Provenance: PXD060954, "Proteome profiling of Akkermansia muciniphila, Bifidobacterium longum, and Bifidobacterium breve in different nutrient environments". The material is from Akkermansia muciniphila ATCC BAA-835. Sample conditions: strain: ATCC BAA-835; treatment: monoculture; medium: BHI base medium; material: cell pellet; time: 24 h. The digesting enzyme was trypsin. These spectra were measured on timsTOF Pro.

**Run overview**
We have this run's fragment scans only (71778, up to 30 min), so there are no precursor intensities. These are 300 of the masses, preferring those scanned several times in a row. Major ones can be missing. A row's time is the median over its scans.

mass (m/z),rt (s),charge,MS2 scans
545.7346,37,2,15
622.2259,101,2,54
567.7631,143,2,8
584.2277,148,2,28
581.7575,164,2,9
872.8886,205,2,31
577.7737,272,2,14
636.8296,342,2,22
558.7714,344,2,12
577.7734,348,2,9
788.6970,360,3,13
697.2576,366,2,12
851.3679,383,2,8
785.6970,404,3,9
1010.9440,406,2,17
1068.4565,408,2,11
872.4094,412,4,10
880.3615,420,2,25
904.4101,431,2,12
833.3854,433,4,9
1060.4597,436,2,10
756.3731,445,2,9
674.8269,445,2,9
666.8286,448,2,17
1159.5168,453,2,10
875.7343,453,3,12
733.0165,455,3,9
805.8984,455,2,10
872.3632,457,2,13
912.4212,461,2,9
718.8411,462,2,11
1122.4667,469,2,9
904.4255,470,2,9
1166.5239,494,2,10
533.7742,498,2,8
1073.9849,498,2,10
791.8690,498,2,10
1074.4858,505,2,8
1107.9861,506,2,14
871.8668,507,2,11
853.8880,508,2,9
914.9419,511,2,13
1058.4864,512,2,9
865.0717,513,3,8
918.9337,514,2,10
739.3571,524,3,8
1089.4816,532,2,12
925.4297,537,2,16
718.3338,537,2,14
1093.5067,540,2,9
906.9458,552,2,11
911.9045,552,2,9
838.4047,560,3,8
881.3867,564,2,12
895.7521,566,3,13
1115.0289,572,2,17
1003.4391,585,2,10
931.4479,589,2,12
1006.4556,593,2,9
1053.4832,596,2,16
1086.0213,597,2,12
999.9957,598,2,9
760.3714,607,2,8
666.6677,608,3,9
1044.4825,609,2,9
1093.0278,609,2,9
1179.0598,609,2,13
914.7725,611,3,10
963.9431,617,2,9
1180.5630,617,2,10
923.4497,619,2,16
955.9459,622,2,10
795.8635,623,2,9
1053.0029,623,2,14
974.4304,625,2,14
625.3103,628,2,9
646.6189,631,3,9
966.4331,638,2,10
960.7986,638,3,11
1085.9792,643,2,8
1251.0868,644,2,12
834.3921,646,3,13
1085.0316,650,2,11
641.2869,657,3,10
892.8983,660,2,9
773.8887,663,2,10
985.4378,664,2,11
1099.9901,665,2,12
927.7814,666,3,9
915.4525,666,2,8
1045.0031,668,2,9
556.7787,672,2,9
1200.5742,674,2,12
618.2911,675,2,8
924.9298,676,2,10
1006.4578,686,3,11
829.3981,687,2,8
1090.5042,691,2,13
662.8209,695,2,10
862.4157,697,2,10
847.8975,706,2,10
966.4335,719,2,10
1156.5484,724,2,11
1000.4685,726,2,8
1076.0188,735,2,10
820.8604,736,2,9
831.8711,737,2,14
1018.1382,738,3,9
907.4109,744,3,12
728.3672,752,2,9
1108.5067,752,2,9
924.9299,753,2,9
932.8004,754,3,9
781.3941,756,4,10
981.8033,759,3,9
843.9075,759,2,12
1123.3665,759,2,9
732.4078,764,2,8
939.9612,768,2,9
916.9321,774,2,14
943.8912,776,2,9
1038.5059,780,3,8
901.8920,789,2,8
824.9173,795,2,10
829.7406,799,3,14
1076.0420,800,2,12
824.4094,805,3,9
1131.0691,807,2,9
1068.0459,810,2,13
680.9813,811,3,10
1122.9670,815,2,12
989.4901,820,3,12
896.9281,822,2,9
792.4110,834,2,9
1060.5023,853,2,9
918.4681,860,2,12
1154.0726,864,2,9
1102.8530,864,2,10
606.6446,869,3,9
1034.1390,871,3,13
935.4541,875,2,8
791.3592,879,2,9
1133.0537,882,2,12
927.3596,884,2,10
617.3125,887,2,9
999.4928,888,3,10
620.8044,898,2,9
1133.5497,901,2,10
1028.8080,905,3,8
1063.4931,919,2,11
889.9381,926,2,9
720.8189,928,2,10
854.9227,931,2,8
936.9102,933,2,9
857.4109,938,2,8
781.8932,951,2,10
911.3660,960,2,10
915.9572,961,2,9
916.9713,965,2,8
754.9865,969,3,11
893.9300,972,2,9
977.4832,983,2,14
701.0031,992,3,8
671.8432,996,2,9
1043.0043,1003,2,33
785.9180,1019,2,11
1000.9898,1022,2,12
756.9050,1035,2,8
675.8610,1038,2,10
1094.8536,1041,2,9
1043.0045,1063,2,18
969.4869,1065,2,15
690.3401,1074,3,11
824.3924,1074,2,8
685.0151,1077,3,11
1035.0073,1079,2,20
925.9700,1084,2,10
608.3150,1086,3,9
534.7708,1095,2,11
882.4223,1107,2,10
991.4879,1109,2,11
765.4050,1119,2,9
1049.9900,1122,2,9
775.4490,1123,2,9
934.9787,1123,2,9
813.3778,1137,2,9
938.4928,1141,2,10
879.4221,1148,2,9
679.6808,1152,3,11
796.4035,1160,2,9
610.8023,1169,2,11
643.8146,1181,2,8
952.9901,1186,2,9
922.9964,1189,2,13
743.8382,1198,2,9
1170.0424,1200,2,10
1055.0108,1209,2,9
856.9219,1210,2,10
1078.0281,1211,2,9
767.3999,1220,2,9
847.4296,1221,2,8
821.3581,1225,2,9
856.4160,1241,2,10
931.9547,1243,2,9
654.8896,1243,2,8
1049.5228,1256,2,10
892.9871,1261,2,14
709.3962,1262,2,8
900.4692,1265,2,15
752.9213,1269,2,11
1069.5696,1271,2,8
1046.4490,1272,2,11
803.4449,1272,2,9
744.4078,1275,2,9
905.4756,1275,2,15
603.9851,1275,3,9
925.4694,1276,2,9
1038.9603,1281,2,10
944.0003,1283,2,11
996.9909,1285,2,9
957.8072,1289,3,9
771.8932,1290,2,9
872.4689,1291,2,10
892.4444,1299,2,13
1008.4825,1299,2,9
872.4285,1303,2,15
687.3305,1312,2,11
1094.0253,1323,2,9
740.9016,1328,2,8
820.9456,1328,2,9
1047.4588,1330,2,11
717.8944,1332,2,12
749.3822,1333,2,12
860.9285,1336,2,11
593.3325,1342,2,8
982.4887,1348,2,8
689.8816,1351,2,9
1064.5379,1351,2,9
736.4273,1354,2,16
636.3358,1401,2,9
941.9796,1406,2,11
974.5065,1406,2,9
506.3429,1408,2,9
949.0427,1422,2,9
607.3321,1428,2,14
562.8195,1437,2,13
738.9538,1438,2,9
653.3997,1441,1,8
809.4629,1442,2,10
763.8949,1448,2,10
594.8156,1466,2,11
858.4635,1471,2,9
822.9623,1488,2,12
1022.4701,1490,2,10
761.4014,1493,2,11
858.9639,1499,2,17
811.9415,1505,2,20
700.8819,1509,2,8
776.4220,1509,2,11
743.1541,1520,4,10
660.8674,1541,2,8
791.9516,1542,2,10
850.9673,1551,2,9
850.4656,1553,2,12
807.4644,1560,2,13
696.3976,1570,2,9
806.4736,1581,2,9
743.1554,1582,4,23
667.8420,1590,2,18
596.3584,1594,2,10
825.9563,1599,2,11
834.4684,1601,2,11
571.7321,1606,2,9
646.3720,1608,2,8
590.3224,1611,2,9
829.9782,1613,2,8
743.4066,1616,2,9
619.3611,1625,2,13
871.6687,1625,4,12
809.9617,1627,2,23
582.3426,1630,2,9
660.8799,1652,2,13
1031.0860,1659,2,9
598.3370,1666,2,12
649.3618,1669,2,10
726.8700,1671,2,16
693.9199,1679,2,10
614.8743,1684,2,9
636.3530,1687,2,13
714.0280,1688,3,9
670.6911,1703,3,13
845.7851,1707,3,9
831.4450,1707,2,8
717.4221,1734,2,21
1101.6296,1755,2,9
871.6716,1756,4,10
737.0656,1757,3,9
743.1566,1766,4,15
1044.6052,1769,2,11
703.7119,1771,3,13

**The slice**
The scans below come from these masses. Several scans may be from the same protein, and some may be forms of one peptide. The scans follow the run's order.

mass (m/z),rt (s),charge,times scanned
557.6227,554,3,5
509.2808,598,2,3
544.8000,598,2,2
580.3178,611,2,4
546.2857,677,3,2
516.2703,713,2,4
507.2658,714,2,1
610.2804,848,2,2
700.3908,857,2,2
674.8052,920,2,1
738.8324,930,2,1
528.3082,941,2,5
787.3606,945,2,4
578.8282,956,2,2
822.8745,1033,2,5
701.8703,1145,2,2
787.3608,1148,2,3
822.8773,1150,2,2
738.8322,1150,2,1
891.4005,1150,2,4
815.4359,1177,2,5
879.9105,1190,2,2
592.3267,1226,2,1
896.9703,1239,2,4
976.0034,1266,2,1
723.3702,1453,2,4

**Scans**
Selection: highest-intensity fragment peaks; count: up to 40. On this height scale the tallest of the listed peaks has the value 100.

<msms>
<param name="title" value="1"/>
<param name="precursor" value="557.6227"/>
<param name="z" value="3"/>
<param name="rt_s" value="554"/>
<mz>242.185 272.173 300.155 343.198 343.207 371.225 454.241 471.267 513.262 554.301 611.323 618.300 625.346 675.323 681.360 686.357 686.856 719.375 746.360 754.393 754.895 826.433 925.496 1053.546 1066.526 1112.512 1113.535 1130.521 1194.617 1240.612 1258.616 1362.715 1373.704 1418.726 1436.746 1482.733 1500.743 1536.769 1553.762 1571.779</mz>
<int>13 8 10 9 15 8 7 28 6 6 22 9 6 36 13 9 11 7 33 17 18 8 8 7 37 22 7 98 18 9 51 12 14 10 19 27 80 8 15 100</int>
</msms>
Top candidate: VAELKPGTEAGM[Oxidation]QAPR - 99%
From: Thioredoxin domain (Amuc_0147, B2ULU7)
Marked peaks:
1571.779 → y15
1130.521 → y11
1500.743 → y14
1258.616 → y12
1066.526 → y11-CH4SO
675.323 → y6
746.360 → y7
471.267 → y4
1482.733 → y14-H2O
1112.512 → y11-H2O
611.323 → y6-CH4SO
1436.746 → y14-CH4SO
1194.617 → y12-CH4SO
343.207 → y3
1553.762 → y15-H2O
242.185 → int LK
686.856 → y13^2 M+1
300.155 → b3
686.357 → y13^2
1240.612 → y12-H2O
618.300 → y5
371.225 → int ELK
272.173 → y2
925.496 → b9
1053.546 → b11
454.241 → y4-NH3
554.301 → y5-CH4SO

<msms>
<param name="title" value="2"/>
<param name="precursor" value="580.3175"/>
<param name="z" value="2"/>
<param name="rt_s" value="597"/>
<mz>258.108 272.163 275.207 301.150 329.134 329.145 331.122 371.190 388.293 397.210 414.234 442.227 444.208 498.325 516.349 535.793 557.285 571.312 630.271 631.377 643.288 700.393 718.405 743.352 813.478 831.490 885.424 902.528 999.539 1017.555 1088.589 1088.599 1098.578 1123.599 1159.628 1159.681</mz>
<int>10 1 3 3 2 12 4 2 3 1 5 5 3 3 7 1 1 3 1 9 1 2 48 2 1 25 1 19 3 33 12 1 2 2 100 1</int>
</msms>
Top candidate: AADALSDQLKK - 99%
From: Thioredoxin domain (Amuc_0147, B2ULU7)
Marked peaks:
1159.628 → precursor
718.405 → y6
1017.555 → y9
831.490 → y7
902.528 → y8
329.145 → b4
258.108 → b3
631.377 → y5
516.349 → y4
442.227 → b5
414.234 → a5
331.122 → int SDQ
999.539 → y9-H2O
275.207 → y2
571.312 → precursor-H2O^2
301.150 → a4
444.208 → int LSDQ
388.293 → y3
371.190 → int ADAL
700.393 → y6-H2O
885.424 → b9
1088.599 → y10
535.793 → y10-H2O^2
813.478 → y7-H2O

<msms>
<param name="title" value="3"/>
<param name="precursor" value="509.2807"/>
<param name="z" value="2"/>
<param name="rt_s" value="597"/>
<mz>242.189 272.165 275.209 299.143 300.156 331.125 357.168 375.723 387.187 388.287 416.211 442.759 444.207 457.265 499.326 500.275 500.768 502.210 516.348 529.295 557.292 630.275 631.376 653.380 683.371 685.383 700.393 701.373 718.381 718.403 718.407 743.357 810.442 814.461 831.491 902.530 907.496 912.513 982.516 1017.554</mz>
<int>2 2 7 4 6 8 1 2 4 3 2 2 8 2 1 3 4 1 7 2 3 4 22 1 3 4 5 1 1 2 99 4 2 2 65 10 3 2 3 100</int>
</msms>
Relative to scan 2, the neutral mass is about 142.07 Da lighter. Shared peaks include that scan's y2, y3, y4, y5, y6, y7 and y8. Shifted by that mass: scan 2's b5 to 300.156 (b3 here), b9 to 743.357 (b7 here).
Top candidate: DALSDQLKK - 99%
From: Thioredoxin domain (Amuc_0147, B2ULU7)
Marked peaks:
1017.554 → precursor
718.407 → y6
831.491 → y7
631.376 → y5
902.530 → y8
444.207 → int LSDQ
331.125 → int SDQ
275.209 → y2
516.348 → y4
300.156 → b3
700.393 → y6-H2O
387.187 → b4
500.768 → precursor-NH3^2
743.357 → b7
630.275 → b6
388.287 → y3
500.275 → precursor-H2O^2
442.759 → y8-H2O^2
814.461 → y7-NH3
272.165 → a3
701.373 → y6-NH3
499.326 → y4-NH3
502.210 → b5

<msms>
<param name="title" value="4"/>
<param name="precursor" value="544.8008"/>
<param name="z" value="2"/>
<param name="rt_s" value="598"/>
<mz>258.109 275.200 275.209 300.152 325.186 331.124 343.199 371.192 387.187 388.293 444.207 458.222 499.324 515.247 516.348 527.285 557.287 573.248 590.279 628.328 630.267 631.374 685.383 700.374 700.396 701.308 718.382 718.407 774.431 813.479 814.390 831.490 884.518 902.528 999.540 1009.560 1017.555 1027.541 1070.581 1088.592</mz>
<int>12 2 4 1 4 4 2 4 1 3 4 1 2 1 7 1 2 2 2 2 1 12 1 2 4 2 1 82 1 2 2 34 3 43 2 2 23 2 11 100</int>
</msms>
Compared with scan 2, the neutral mass is about 71.03 Da lighter. Recurring here: that scan's y2, y3, y4, y5, y6, y7, y8 and y9. Moved by the same mass: scan 2's b4 to 258.109 (b3 here), b5 to 371.192 (b4 here), b9 to 814.390 (b8 here).
Top candidate: ADALSDQLKK - 99%
From: Thioredoxin domain (Amuc_0147, B2ULU7)
Marked peaks:
1088.592 → precursor
718.407 → y6
902.528 → y8
831.490 → y7
1017.555 → y9
258.109 → b3
631.374 → y5
516.348 → y4
444.207 → int LSDQ
700.396 → y6-H2O
275.209 → y2
331.124 → int SDQ
371.192 → b4
388.293 → y3
884.518 → y8-H2O
813.479 → y7-H2O
701.308 → b7
343.199 → a4
499.324 → y4-NH3
999.540 → y9-H2O
573.248 → b6
814.390 → b8
300.152 → int DAL
387.187 → int DALS
458.222 → b5

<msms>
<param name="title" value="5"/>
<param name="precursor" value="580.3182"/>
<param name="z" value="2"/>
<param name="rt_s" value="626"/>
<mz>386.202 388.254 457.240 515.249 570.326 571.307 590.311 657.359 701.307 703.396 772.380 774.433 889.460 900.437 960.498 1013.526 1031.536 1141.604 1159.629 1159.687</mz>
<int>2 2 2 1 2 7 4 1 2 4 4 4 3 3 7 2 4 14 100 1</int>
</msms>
Top candidate: KAADALSDQLK - 99%
From: Thioredoxin domain (Amuc_0147, B2ULU7)
Marked peaks:
1159.629 → precursor
571.307 → precursor-H2O^2
960.498 → y9
590.311 → y5
703.396 → y6
1031.536 → y10
774.433 → y7
772.380 → b8
889.460 → y8
900.437 → b9
457.240 → b5
386.202 → b4
1013.526 → b10
570.326 → b6
388.254 → y3
657.359 → b7

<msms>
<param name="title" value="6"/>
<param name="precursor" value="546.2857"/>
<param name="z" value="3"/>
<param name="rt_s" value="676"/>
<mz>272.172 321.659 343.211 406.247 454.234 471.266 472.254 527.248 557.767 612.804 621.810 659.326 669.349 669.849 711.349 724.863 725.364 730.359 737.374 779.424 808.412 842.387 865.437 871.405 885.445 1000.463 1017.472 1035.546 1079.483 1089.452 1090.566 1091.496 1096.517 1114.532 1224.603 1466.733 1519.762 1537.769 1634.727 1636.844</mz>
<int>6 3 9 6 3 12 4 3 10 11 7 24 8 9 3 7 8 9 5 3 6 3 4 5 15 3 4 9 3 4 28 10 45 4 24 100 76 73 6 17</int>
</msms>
Top candidate: no confident match

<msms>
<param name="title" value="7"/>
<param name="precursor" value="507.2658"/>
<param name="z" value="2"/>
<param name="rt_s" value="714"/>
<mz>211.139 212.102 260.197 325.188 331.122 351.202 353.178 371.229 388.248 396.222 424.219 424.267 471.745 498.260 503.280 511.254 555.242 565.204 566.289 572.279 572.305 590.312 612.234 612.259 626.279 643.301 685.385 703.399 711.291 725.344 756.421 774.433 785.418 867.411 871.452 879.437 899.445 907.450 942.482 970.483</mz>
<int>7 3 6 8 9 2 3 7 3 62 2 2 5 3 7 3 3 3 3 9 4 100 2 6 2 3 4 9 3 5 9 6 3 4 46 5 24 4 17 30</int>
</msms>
Relative to scan 5, this peptide measures about 146.10 Da lighter. Shared peaks include that scan's y3, y5, y6 and y7. Moved by the same mass: scan 5's b6 to 424.219 (b5 here), b7 to 511.254 (b6 here), b8 to 626.279 (b7 here), b10 to 867.411 (b9 here).
Top candidate: AAD[Dehydrated]ALSDQLK - 90%
From: Thioredoxin domain (Amuc_0147, B2ULU7)
Marked peaks:
590.312 → y5
396.222 → a5
871.452 → y8
942.482 → y9
331.122 → int SDQ
703.399 → y6
756.421 → y7-H2O
503.280 → y4
371.229 → y3-NH3
260.197 → y2
774.433 → y7
471.745 → y9^2
867.411 → b9
685.385 → y6-H2O
572.305 → y5-H2O
498.260 → precursor-H2O^2
353.178 → int AD[Dehydrated]AL
511.254 → b6
212.102 → a3
388.248 → y3
626.279 → b7
424.219 → b5

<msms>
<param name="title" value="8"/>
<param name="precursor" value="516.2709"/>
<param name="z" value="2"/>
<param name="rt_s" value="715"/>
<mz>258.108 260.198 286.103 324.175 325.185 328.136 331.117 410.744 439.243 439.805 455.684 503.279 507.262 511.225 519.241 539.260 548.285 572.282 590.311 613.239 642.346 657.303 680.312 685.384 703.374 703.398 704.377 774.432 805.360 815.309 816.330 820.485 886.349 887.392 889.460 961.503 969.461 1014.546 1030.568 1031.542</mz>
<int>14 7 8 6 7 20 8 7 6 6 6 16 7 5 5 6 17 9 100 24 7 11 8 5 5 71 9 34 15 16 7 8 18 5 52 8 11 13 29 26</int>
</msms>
Against scan 7, this peptide measures about 18.01 Da heavier. The peaks in common include scan 7's y2, y4, y5, y6 and y7. Shifted by that mass: scan 7's y8 to 889.460.
Top candidate: AADALSDQLK - 99%
From: Thioredoxin domain (Amuc_0147, B2ULU7)
Marked peaks:
590.311 → y5
703.398 → y6
889.460 → y8
774.432 → y7
503.279 → y4
258.108 → b3
260.198 → y2
507.262 → precursor-H2O^2
685.384 → y6-H2O

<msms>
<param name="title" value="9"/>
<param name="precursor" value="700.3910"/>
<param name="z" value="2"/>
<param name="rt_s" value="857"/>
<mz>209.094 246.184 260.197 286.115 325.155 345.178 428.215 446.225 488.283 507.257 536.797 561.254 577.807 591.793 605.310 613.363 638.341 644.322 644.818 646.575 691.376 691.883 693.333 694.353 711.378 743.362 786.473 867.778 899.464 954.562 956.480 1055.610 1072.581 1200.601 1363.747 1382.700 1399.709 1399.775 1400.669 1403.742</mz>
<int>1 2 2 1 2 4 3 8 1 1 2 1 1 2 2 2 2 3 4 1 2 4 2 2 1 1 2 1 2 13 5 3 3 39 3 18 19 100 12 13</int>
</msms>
Top candidate: DKTTPAEALQVVK - 85%; or something unlisted - 15%
From: Thioredoxin domain (Amuc_0147, B2ULU7)
Marked peaks:
1399.775 → precursor
954.562 → y9
446.225 → b4
691.883 → precursor-NH3^2
345.178 → b3
428.215 → b4-H2O
1055.610 → y10
246.184 → y2
786.473 → y7
743.362 → b7
577.807 → b11^2

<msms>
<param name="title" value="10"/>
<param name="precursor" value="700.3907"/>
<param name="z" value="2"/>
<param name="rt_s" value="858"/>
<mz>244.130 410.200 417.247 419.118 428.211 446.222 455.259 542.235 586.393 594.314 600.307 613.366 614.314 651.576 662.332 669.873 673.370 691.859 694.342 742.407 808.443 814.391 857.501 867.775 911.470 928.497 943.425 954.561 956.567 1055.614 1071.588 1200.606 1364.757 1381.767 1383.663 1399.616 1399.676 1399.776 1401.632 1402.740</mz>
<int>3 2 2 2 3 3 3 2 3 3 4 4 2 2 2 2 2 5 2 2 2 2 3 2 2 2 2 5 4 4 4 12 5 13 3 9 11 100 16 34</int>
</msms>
The same precursor as scan 9 and at about the same time. Recurring here: scan 9's b4, y9 and y10.
Top candidate: DKTTPAEALQVVK - 90%
From: Thioredoxin domain (Amuc_0147, B2ULU7)
Marked peaks:
1399.776 → precursor
954.561 → y9
1055.614 → y10
586.393 → y5
446.222 → b4
244.130 → b2
428.211 → b4-H2O
857.501 → y8
814.391 → b8
614.314 → b6

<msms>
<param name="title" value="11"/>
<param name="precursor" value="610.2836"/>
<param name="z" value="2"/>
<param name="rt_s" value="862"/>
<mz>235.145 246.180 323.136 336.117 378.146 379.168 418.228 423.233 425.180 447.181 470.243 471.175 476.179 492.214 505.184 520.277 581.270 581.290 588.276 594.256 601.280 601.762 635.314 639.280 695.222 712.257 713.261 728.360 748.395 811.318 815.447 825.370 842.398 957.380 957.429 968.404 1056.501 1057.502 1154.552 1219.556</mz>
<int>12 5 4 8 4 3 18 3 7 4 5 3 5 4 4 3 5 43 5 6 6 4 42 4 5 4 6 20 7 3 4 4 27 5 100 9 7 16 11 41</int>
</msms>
Top candidate: YVDNFYGDVK - 99%
From: Thioredoxin domain (Amuc_0147, B2ULU7)
Marked peaks:
957.429 → y8
581.290 → y5
1219.556 → precursor
842.398 → y7
728.360 → y6
418.228 → y4
235.145 → a2
336.117 → int YGD
425.180 → int NFY
1056.501 → y9
601.280 → precursor-H2O^2
957.380 → b8-NH3
246.180 → y2
639.280 → b5
825.370 → y7-NH3
492.214 → b4
601.762 → precursor-NH3^2

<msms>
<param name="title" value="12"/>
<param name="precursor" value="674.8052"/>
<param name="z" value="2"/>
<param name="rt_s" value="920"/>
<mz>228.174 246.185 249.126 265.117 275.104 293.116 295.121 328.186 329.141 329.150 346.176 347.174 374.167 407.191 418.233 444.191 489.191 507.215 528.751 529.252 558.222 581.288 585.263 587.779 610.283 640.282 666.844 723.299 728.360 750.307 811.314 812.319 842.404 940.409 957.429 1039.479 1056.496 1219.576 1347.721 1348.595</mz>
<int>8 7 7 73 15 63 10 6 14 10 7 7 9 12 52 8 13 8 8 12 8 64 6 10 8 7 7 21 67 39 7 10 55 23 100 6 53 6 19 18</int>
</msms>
Relative to scan 11, this peptide measures about 129.04 Da heavier. Recurring here: that scan's y2, y4, y5, y6, y7, y8 and y9.
Top candidate: EYVDNFYGDVK - 99%
From: Thioredoxin domain (Amuc_0147, B2ULU7)
Marked peaks:
957.429 → y8
265.117 → a2
728.360 → y6
581.288 → y5
293.116 → b2
842.404 → y7
1056.496 → y9
418.233 → y4
750.307 → b6-H2O
940.409 → y8-NH3
1348.595 → precursor
275.104 → b2-H2O
489.191 → b4-H2O
374.167 → b3-H2O
507.215 → b4
610.283 → y10^2
528.751 → y9^2
246.185 → y2
1039.479 → y9-NH3
1219.576 → y10

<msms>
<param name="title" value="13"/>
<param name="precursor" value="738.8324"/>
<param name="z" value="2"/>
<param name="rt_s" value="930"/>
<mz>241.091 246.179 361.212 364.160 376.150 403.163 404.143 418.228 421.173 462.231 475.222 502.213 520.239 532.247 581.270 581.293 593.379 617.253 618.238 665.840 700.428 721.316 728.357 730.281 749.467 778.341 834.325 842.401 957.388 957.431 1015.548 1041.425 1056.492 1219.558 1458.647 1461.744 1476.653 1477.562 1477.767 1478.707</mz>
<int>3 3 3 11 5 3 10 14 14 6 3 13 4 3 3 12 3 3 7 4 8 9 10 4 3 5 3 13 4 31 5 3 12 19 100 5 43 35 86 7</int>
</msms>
Relative to scan 12, the neutral mass is about 128.05 Da heavier. Shared peaks include that scan's y2, y4, y5, y6, y7, y8, y9 and y10. Shifted by that mass: that scan's b2 to 421.173 (b3 here).
Top candidate: QEYVDNFYGDVK - 99%
From: Thioredoxin domain (Amuc_0147, B2ULU7)
Marked peaks:
1476.653 → precursor
957.431 → y8
1219.558 → y10
418.228 → y4
421.173 → b3
842.401 → y7
581.293 → y5
1056.492 → y9
728.357 → y6
404.143 → b3-NH3
618.238 → b5-NH3
520.239 → b4
361.212 → y3
617.253 → b5-H2O
1041.425 → b8-H2O
403.163 → b3-H2O
246.179 → y2

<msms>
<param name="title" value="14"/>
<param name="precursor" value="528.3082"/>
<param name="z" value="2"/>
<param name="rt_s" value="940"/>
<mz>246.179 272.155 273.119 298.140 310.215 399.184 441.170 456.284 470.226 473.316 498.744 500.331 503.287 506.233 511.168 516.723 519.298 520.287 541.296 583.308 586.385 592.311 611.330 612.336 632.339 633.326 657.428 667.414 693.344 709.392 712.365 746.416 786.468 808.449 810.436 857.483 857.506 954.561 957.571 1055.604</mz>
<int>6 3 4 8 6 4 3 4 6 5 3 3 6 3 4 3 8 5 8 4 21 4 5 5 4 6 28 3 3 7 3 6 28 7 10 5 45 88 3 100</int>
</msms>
Relative to scan 10, the neutral mass is about 344.16 Da lighter. Recurring here: that scan's y5, y8 and y9. Shifted by that mass: that scan's b8 to 470.226 (b5 here).
Top candidate: TPAEALQVVK - 99%
From: Thioredoxin domain (Amuc_0147, B2ULU7)
Marked peaks:
1055.604 → precursor
954.561 → y9
857.506 → y8
657.428 → y6
786.468 → y7
586.385 → y5
810.436 → b8
298.140 → int PAE
519.298 → precursor-H2O^2
246.179 → y2
470.226 → b5
473.316 → y4
583.308 → b6
456.284 → y4-NH3
399.184 → b4
693.344 → b7-H2O

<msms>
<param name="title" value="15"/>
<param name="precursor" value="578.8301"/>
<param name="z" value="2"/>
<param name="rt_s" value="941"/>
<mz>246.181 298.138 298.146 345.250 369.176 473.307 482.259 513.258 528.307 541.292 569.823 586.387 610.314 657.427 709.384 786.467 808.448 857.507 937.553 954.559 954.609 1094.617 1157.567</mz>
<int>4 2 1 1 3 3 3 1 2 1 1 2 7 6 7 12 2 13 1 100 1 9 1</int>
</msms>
Against scan 14, this peptide measures about 101.04 Da heavier. The peaks in common include that scan's y2, y4, y5, y6, y7, y8 and y9.
Top candidate: TTPAEALQVVK - 99%
From: Thioredoxin domain (Amuc_0147, B2ULU7)
Marked peaks:
954.559 → y9
857.507 → y8
786.467 → y7
610.314 → int PAEALQ
657.427 → y6
246.181 → y2
482.259 → int PAEAL
473.307 → y4
369.176 → int PAEA
528.307 → y10^2
586.387 → y5
298.138 → int PAE
569.823 → precursor-H2O^2
345.250 → y3

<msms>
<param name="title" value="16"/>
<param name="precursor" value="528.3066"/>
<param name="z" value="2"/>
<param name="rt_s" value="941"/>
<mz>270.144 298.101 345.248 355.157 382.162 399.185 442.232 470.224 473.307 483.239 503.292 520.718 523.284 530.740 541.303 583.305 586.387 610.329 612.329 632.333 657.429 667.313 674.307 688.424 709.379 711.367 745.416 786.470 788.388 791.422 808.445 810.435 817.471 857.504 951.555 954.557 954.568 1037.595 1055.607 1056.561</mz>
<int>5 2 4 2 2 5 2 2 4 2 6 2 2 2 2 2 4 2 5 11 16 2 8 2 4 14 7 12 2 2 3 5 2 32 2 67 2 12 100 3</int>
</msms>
Same precursor as scan 14 and at about the same time. Shared peaks include scan 14's b6, b8, y4, y5, y6, y7, y8 and y9.
Top candidate: TPAEALQVVK - 99%
From: Thioredoxin domain (Amuc_0147, B2ULU7)
Marked peaks:
1055.607 → precursor
954.557 → y9
857.504 → y8
657.429 → y6
711.367 → b7
786.470 → y7
810.435 → b8
270.144 → b3
399.185 → b4
586.387 → y5
345.248 → y3
473.307 → y4
470.224 → b5
583.305 → b6

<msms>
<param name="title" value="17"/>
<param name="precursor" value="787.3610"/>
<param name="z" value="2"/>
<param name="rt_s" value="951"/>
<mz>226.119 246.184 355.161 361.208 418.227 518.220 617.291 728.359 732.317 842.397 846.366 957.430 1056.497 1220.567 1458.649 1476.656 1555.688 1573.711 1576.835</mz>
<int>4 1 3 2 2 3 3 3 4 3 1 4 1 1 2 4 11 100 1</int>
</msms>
Compared with scan 13, the neutral mass is about 97.06 Da heavier. The peaks in common include scan 13's y2, y3, y4, y6, y7, y8 and y9. Shifted by that mass: that scan's b3 to 518.220 (b4 here), b4 to 617.291 (b5 here).
Top candidate: PQEYVDNFYGDVK - 99%
From: Thioredoxin domain (Amuc_0147, B2ULU7)
Marked peaks:
1573.711 → precursor
732.317 → b6
957.430 → y8
1476.656 → y12
226.119 → b2
518.220 → b4
617.291 → b5
842.397 → y7
355.161 → b3
728.359 → y6
1458.649 → y12-H2O
418.227 → y4
361.208 → y3
246.184 → y2
1056.497 → y9
846.366 → b7

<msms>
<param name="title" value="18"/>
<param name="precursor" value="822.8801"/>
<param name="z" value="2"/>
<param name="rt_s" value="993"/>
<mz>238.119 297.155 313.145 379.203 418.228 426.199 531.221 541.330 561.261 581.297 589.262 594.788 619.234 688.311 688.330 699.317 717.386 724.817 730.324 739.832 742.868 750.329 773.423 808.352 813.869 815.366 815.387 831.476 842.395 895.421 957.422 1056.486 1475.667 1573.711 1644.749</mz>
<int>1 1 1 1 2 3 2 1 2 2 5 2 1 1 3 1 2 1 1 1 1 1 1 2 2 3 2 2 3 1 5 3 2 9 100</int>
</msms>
Compared with scan 17, this peptide measures about 71.04 Da heavier. Recurring here: that scan's y4, y7, y8 and y9. Shifted by that mass: scan 17's b2 to 297.155 (b3 here), b3 to 426.199 (b4 here), b4 to 589.262 (b5 here), b5 to 688.330 (b6 here).
Top candidate: APQEYVDNFYGDVK - 99%
From: Thioredoxin domain (Amuc_0147, B2ULU7)
Marked peaks:
1644.749 → precursor
1573.711 → y13
957.422 → y8
589.262 → b5
688.330 → b6
842.395 → y7
426.199 → b4
1056.486 → y9
813.869 → precursor-H2O^2
581.297 → y5
561.261 → a5
418.228 → y4
730.324 → y12-NH3^2
297.155 → b3

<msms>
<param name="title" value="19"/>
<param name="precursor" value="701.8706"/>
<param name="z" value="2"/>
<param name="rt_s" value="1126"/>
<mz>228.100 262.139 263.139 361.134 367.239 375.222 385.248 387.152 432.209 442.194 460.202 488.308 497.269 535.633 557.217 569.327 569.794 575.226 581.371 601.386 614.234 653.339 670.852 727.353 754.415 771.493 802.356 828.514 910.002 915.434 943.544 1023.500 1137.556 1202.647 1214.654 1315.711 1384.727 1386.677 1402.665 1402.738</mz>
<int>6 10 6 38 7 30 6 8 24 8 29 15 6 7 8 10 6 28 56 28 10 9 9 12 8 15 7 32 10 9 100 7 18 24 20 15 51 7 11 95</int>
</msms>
Top candidate: STGDVDGAVLILDK - 99%
From: Thioredoxin domain (Amuc_0147, B2ULU7)
Marked peaks:
943.544 → y9
1402.738 → precursor
361.134 → b4
828.514 → y8
375.222 → y3
460.202 → b5
601.386 → y5
575.226 → b6
432.209 → a5
1214.654 → y12
771.493 → y7
488.308 → y4
1315.711 → y13
262.139 → y2
614.234 → b7-H2O
915.434 → b10
442.194 → b5-H2O
387.152 → int GDVD
557.217 → b6-H2O
802.356 → b9
228.100 → b3-H2O

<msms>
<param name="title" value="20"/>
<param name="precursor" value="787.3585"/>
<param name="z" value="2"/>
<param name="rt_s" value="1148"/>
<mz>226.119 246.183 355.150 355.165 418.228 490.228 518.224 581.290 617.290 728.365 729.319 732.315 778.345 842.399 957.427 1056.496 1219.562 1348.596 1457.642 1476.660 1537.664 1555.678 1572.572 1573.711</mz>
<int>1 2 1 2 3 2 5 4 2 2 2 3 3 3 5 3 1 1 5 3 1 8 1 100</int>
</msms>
The same precursor as scan 17, but 3 min later. Shared peaks include scan 17's b6, y2, y4, y6, y7, y8, y9 and y12.
Top candidate: PQEYVDNFYGDVK - 99%
From: Thioredoxin domain (Amuc_0147, B2ULU7)
Marked peaks:
1573.711 → precursor
518.224 → b4
957.427 → y8
581.290 → y5
1056.496 → y9
1476.660 → y12
732.315 → b6
778.345 → precursor-H2O^2
418.228 → y4
842.399 → y7
355.165 → b3
617.290 → b5
246.183 → y2
490.228 → a4
728.365 → y6
226.119 → b2
1219.562 → y10
1348.596 → y11

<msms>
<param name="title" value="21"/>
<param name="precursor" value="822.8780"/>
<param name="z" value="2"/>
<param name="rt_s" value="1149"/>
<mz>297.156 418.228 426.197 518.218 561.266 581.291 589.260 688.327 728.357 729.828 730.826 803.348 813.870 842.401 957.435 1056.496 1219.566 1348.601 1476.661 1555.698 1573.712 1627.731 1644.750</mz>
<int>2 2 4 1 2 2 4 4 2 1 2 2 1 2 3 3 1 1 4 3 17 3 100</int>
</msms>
The same precursor as scan 18, but 3 min later. Recurring here: that scan's b5, b6, y4, y5, y7, y8, y9 and y13.
Top candidate: APQEYVDNFYGDVK - 99%
From: Thioredoxin domain (Amuc_0147, B2ULU7)
Marked peaks:
1644.750 → precursor
1573.712 → y13
589.260 → b5
426.197 → b4
1476.661 → y12
688.327 → b6
957.435 → y8
1056.496 → y9
1555.698 → y13-H2O
803.348 → b7
842.401 → y7
581.291 → y5
728.357 → y6
561.266 → a5
297.156 → b3
418.228 → y4
729.828 → y12-H2O^2
813.870 → precursor-H2O^2
1348.601 → y11
1219.566 → y10

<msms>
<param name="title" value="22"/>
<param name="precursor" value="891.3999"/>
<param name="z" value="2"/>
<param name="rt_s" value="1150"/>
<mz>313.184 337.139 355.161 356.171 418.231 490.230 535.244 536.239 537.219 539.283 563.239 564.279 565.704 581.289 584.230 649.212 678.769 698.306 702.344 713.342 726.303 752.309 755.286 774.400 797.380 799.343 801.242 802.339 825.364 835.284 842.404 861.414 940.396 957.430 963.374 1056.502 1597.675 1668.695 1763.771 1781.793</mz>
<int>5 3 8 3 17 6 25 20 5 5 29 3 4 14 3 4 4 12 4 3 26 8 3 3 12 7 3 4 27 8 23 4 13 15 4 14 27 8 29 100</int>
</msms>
Relative to scan 18, the neutral mass is about 137.04 Da heavier. The peaks in common include scan 18's y4, y5, y7, y8 and y9. Moved by the same mass: that scan's b4 to 563.239 (b5 here), b5 to 726.303 (b6 here), b6 to 825.364 (b7 here).
Top candidate: LAPQEYVDNFYGDVK, carrying an aluminium ion in place of three protons (+23.958 Da) at an undetermined site - 90%
From: Thioredoxin domain (Amuc_0147, B2ULU7)
Marked peaks:
1781.793 → precursor
563.239 → b5
1597.675 → y13
825.364 → b7
726.303 → b6
535.244 → a5
842.404 → y7
418.231 → y4
957.430 → y8
581.289 → y5
1056.502 → y9
940.396 → b8
698.306 → a6
797.380 → a7
1668.695 → y14
799.343 → y13^2

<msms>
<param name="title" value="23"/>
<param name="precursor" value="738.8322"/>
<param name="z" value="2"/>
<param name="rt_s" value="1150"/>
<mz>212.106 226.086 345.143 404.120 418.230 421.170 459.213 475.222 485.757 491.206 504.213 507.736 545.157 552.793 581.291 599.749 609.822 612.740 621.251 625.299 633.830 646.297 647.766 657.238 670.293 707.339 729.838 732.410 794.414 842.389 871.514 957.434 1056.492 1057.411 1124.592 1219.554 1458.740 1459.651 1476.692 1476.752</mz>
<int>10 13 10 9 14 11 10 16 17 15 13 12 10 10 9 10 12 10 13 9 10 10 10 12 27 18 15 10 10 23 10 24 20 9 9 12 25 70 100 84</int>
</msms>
Same precursor as scan 13, but 4 min later. The peaks in common include scan 13's b3, y4, y5, y7, y8, y9 and y10.
Top candidate: QEYVDNFYGDVK - 99%
From: Thioredoxin domain (Amuc_0147, B2ULU7)
Marked peaks:
957.434 → y8
842.389 → y7
1056.492 → y9
729.838 → precursor-H2O^2
418.230 → y4
1219.554 → y10
421.170 → b3
581.291 → y5

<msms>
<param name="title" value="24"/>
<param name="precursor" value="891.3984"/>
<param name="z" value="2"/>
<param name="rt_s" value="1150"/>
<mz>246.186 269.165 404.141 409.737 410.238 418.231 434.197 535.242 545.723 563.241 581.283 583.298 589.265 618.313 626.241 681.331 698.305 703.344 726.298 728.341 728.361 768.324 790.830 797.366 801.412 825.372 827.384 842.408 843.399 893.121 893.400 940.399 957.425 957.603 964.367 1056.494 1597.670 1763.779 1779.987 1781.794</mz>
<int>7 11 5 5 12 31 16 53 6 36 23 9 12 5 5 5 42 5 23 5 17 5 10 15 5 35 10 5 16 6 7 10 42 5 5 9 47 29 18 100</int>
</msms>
Same precursor as scan 22 and at about the same time. Shared peaks include that scan's b7, b8, y4, y5, y7, y8, y9 and y13.
Top candidate: LAPQEYVDNFYGDVK and an aluminium ion in place of three protons (+23.958 Da), position not fixed by the fragments - 90%
From: Thioredoxin domain (Amuc_0147, B2ULU7)
Marked peaks:
1781.794 → precursor
535.242 → a5
1597.670 → y13
957.425 → y8
698.305 → a6
563.241 → b5
825.372 → b7
418.231 → y4
581.283 → y5
726.298 → b6
728.361 → y6
410.238 → b4
940.399 → b8
790.830 → y13-NH3^2
1056.494 → y9
246.186 → y2
842.408 → y7

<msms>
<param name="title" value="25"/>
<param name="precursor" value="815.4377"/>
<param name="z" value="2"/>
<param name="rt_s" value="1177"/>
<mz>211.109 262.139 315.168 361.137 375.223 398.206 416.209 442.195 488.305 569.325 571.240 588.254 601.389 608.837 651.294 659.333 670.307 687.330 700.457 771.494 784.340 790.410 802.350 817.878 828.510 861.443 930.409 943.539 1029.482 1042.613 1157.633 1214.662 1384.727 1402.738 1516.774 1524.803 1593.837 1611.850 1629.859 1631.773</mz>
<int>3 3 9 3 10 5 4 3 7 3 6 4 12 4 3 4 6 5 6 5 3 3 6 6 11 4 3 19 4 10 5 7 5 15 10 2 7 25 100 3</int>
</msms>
Against scan 19, the neutral mass is about 227.13 Da heavier. The peaks in common include scan 19's y2, y3, y4, y5, y7, y8, y9 and y12. Moved by the same mass: scan 19's b4 to 588.254 (b6 here), b5 to 687.330 (b7 here), b6 to 802.350 (b8 here), b9 to 1029.482 (b11 here).
Top candidate: LNSTGDVDGAVLILDK - 99%
From: Thioredoxin domain (Amuc_0147, B2ULU7)
Marked peaks:
1629.859 → precursor
943.539 → y9
1402.738 → y14
601.389 → y5
828.510 → y8
1516.774 → y15
375.223 → y3
1042.613 → y10
315.168 → b3
1214.662 → y12
488.305 → y4
571.240 → b6-NH3
802.350 → b8
670.307 → b7-NH3
700.457 → y6
771.494 → y7
687.330 → b7
1384.727 → y14-H2O
398.206 → b4-H2O
1157.633 → y11
588.254 → b6
659.333 → a7
1029.482 → b11
416.209 → b4
262.139 → y2
361.137 → int STGD
784.340 → b8-H2O
930.409 → b10
211.109 → b2-NH3

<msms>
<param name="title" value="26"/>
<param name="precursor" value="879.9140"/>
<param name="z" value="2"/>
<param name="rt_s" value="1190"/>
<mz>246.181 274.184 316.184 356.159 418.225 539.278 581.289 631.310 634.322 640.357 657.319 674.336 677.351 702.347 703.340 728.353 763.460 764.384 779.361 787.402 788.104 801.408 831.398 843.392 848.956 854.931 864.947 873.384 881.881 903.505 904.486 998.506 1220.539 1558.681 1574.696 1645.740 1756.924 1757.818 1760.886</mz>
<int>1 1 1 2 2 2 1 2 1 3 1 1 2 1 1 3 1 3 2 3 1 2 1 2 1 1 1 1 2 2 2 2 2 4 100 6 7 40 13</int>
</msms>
Relative to scan 24, the neutral mass is about 22.97 Da lighter. The peaks in common include scan 24's y2, y4, y5 and y6. Shifted by that mass: that scan's y13 to 1574.696.
Top candidate: LAPQEYVDN[Deamidated]FYGDVK - 99%
From: Thioredoxin domain (Amuc_0147, B2ULU7)
Marked peaks:
1574.696 → y13
1645.740 → y14
728.353 → y6
418.225 → y4
1220.539 → y10
843.392 → y7
539.278 → b5
801.408 → b7
581.289 → y5
246.181 → y2
702.347 → b6

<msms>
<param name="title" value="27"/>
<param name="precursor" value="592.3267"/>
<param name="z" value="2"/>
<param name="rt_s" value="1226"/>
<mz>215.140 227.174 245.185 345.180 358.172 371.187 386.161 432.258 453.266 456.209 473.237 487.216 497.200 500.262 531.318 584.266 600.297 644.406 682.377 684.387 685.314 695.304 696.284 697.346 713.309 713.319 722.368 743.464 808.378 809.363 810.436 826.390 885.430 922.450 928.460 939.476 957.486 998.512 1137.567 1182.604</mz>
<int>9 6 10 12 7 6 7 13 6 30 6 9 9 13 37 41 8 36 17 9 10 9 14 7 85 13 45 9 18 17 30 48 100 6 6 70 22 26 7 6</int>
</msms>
Top candidate: LLPETQQELL - 90%
From: Thioredoxin domain (Amuc_0147, B2ULU7)
Marked peaks:
939.476 → b8
810.436 → b7
957.486 → y8
682.377 → b6
245.185 → y2
922.450 → b8-NH3
453.266 → b4
227.174 → b2

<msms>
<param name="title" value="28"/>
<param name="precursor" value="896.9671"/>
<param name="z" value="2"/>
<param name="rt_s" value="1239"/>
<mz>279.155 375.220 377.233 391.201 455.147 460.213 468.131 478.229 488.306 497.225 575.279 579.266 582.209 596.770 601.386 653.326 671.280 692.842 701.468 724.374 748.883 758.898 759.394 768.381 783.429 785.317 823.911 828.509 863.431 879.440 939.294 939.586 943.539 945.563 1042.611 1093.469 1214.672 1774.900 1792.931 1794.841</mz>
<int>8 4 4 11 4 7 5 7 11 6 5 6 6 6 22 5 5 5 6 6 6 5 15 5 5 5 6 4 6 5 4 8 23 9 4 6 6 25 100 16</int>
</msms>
Compared with scan 25, the neutral mass is about 163.06 Da heavier. Shared peaks include that scan's y3, y4, y5, y8, y9, y10 and y12. Shifted by that mass: that scan's b3 to 478.229 (b4 here), b4 to 579.266 (b5 here), b10 to 1093.469 (b11 here).
Top candidate: YLNSTGDVDGAVLILDK - 99%
From: Thioredoxin domain (Amuc_0147, B2ULU7)
Marked peaks:
1792.931 → precursor
943.539 → y9
601.386 → y5
391.201 → b3
488.306 → y4
460.213 → b4-H2O
478.229 → b4
1093.469 → b11
579.266 → b5
1214.672 → y12
758.898 → y15^2
375.220 → y3
828.509 → y8
1042.611 → y10

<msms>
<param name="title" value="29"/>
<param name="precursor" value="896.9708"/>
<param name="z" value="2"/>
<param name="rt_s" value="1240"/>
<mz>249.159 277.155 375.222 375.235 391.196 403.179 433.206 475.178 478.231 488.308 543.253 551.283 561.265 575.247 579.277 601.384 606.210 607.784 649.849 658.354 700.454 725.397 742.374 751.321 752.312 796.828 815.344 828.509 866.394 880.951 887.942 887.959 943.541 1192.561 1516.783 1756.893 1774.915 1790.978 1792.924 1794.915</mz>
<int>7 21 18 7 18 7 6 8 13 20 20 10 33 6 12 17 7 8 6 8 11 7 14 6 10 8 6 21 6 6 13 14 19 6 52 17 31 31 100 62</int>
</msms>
The same precursor as scan 28 and at about the same time. Shared peaks include that scan's b3, b4, b5, y3, y4, y5, y8 and y9.
Top candidate: YLNSTGDVDGAVLILDK - 99%
From: Thioredoxin domain (Amuc_0147, B2ULU7)
Marked peaks:
1792.924 → precursor
1516.783 → y15
561.265 → b5-H2O
828.509 → y8
277.155 → b2
488.308 → y4
943.541 → y9
391.196 → b3
375.222 → y3
601.384 → y5
887.959 → precursor-H2O^2
478.231 → b4
579.277 → b5
700.454 → y6
551.283 → a5
658.354 → y13^2
249.159 → a2
649.849 → y13-NH3^2
751.321 → b7
1192.561 → b12

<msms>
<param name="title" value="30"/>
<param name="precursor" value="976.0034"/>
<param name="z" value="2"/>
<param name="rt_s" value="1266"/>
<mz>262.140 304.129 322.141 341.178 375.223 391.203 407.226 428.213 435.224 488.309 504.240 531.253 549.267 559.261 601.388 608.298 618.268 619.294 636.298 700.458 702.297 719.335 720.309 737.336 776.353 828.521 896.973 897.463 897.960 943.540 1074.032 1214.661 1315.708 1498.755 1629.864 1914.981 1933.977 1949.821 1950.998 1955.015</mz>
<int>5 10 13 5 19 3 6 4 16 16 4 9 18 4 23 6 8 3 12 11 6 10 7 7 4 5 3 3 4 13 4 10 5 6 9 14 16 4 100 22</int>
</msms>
Relative to scan 29, the neutral mass is about 158.07 Da heavier. Recurring here: scan 29's y3, y4, y5, y6, y8 and y9. Shifted by that mass: that scan's b2 to 435.224 (b4 here), b3 to 549.267 (b5 here), b4 to 636.298 (b6 here), b5 to 737.336 (b7 here).
Top candidate: GTYLNSTGDVDGAVLILDK - 99%
From: Thioredoxin domain (Amuc_0147, B2ULU7)
Marked peaks:
1950.998 → precursor
601.388 → y5
375.223 → y3
549.267 → b5
435.224 → b4
488.309 → y4
943.540 → y9
322.141 → b3
636.298 → b6
700.458 → y6
304.129 → b3-H2O
1214.661 → y12
719.335 → b7-H2O
1629.864 → y16
531.253 → b5-H2O
737.336 → b7
720.309 → b7-NH3
407.226 → a4
1498.755 → y15-H2O
262.140 → y2
828.521 → y8
1315.708 → y13
776.353 → b8-H2O
896.973 → y17^2

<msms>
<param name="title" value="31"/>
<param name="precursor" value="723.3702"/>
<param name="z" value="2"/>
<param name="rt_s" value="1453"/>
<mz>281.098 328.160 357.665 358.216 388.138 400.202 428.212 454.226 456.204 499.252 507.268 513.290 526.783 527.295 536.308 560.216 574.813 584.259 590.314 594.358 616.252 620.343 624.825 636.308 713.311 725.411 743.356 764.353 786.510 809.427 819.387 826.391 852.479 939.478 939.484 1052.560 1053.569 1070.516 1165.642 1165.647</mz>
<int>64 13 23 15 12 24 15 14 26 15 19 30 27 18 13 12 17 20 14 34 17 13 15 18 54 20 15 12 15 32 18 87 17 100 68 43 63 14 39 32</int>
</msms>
Top candidate: LLPETQQELLMM - 85%; or something unlisted - 15%
From: Thioredoxin domain (Amuc_0147, B2ULU7)
Marked peaks:
939.478 → b8
281.098 → y2
713.311 → int PETQQE
1052.560 → b9
1165.647 → b10
507.268 → y4
636.308 → y5
499.252 → int QQEL
358.216 → int LLM
536.308 → b5-H2O

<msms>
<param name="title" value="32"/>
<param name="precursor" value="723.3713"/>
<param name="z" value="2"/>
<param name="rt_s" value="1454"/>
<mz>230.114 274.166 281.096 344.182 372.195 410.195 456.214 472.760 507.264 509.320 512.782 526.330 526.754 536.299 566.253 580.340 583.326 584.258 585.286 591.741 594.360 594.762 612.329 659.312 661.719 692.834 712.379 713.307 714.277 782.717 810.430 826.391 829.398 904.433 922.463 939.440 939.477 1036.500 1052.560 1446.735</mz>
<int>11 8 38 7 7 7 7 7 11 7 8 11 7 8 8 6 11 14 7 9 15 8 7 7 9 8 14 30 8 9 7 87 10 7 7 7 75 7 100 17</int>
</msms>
Same precursor as scan 31 and at about the same time. Shared peaks include that scan's b8, b9, y2 and y4.
Top candidate: LLPETQQELLMM - 75%; or something unlisted - 25%
From: Thioredoxin domain (Amuc_0147, B2ULU7), if the peptide is right
Marked peaks:
1052.560 → b9
939.477 → b8
281.096 → y2
713.307 → int PETQQE
507.264 → y4
536.299 → b5-H2O
810.430 → b7
922.463 → b8-NH3

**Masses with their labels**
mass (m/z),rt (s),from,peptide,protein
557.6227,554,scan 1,VAELKPGTEAGM[Oxidation]QAPR,Thioredoxin domain (B2ULU7)
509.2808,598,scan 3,DALSDQLKK,Thioredoxin domain (B2ULU7)
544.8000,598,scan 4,ADALSDQLKK,Thioredoxin domain (B2ULU7)
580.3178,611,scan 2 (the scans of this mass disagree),AADALSDQLKK,Thioredoxin domain (B2ULU7)
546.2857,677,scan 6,unassigned,-
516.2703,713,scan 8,AADALSDQLK,Thioredoxin domain (B2ULU7)
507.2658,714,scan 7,AAD[Dehydrated]ALSDQLK,Thioredoxin domain (B2ULU7)
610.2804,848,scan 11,YVDNFYGDVK,Thioredoxin domain (B2ULU7)
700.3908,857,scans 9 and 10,DKTTPAEALQVVK,Thioredoxin domain (B2ULU7)
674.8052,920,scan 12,EYVDNFYGDVK,Thioredoxin domain (B2ULU7)
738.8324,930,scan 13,QEYVDNFYGDVK,Thioredoxin domain (B2ULU7)
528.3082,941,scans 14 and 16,TPAEALQVVK,Thioredoxin domain (B2ULU7)
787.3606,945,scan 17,PQEYVDNFYGDVK,Thioredoxin domain (B2ULU7)
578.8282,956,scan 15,TTPAEALQVVK,Thioredoxin domain (B2ULU7)
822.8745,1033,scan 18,APQEYVDNFYGDVK,Thioredoxin domain (B2ULU7)
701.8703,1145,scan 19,STGDVDGAVLILDK,Thioredoxin domain (B2ULU7)
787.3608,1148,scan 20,PQEYVDNFYGDVK,Thioredoxin domain (B2ULU7)
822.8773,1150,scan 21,APQEYVDNFYGDVK,Thioredoxin domain (B2ULU7)
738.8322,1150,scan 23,QEYVDNFYGDVK,Thioredoxin domain (B2ULU7)
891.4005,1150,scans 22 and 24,"LAPQEYVDNFYGDVK, carrying an aluminium ion in place of three protons (+23.958 Da) at an undetermined site",Thioredoxin domain (B2ULU7)
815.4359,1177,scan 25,LNSTGDVDGAVLILDK,Thioredoxin domain (B2ULU7)
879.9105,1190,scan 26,LAPQEYVDN[Deamidated]FYGDVK,Thioredoxin domain (B2ULU7)
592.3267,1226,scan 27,LLPETQQELL,Thioredoxin domain (B2ULU7)
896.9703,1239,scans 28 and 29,YLNSTGDVDGAVLILDK,Thioredoxin domain (B2ULU7)
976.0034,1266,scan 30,GTYLNSTGDVDGAVLILDK,Thioredoxin domain (B2ULU7)
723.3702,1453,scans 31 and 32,LLPETQQELLMM,Thioredoxin domain (B2ULU7)

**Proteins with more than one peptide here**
- Scans 1, 2, 3, 4, 5, 7, 8, 9, 10, 11, 12, 13, 14, 15, 16, 17, 18, 19, 20, 21, 22, 23, 24, 25, 26, 27, 28, 29, 30 and 31: 21 peptides of Thioredoxin domain (Amuc_0147, B2ULU7). These scans cover residues 173-187, 202-213, 228-240, 248-259 and 262-296 of its 321 residues. Scan 32 may belong here too.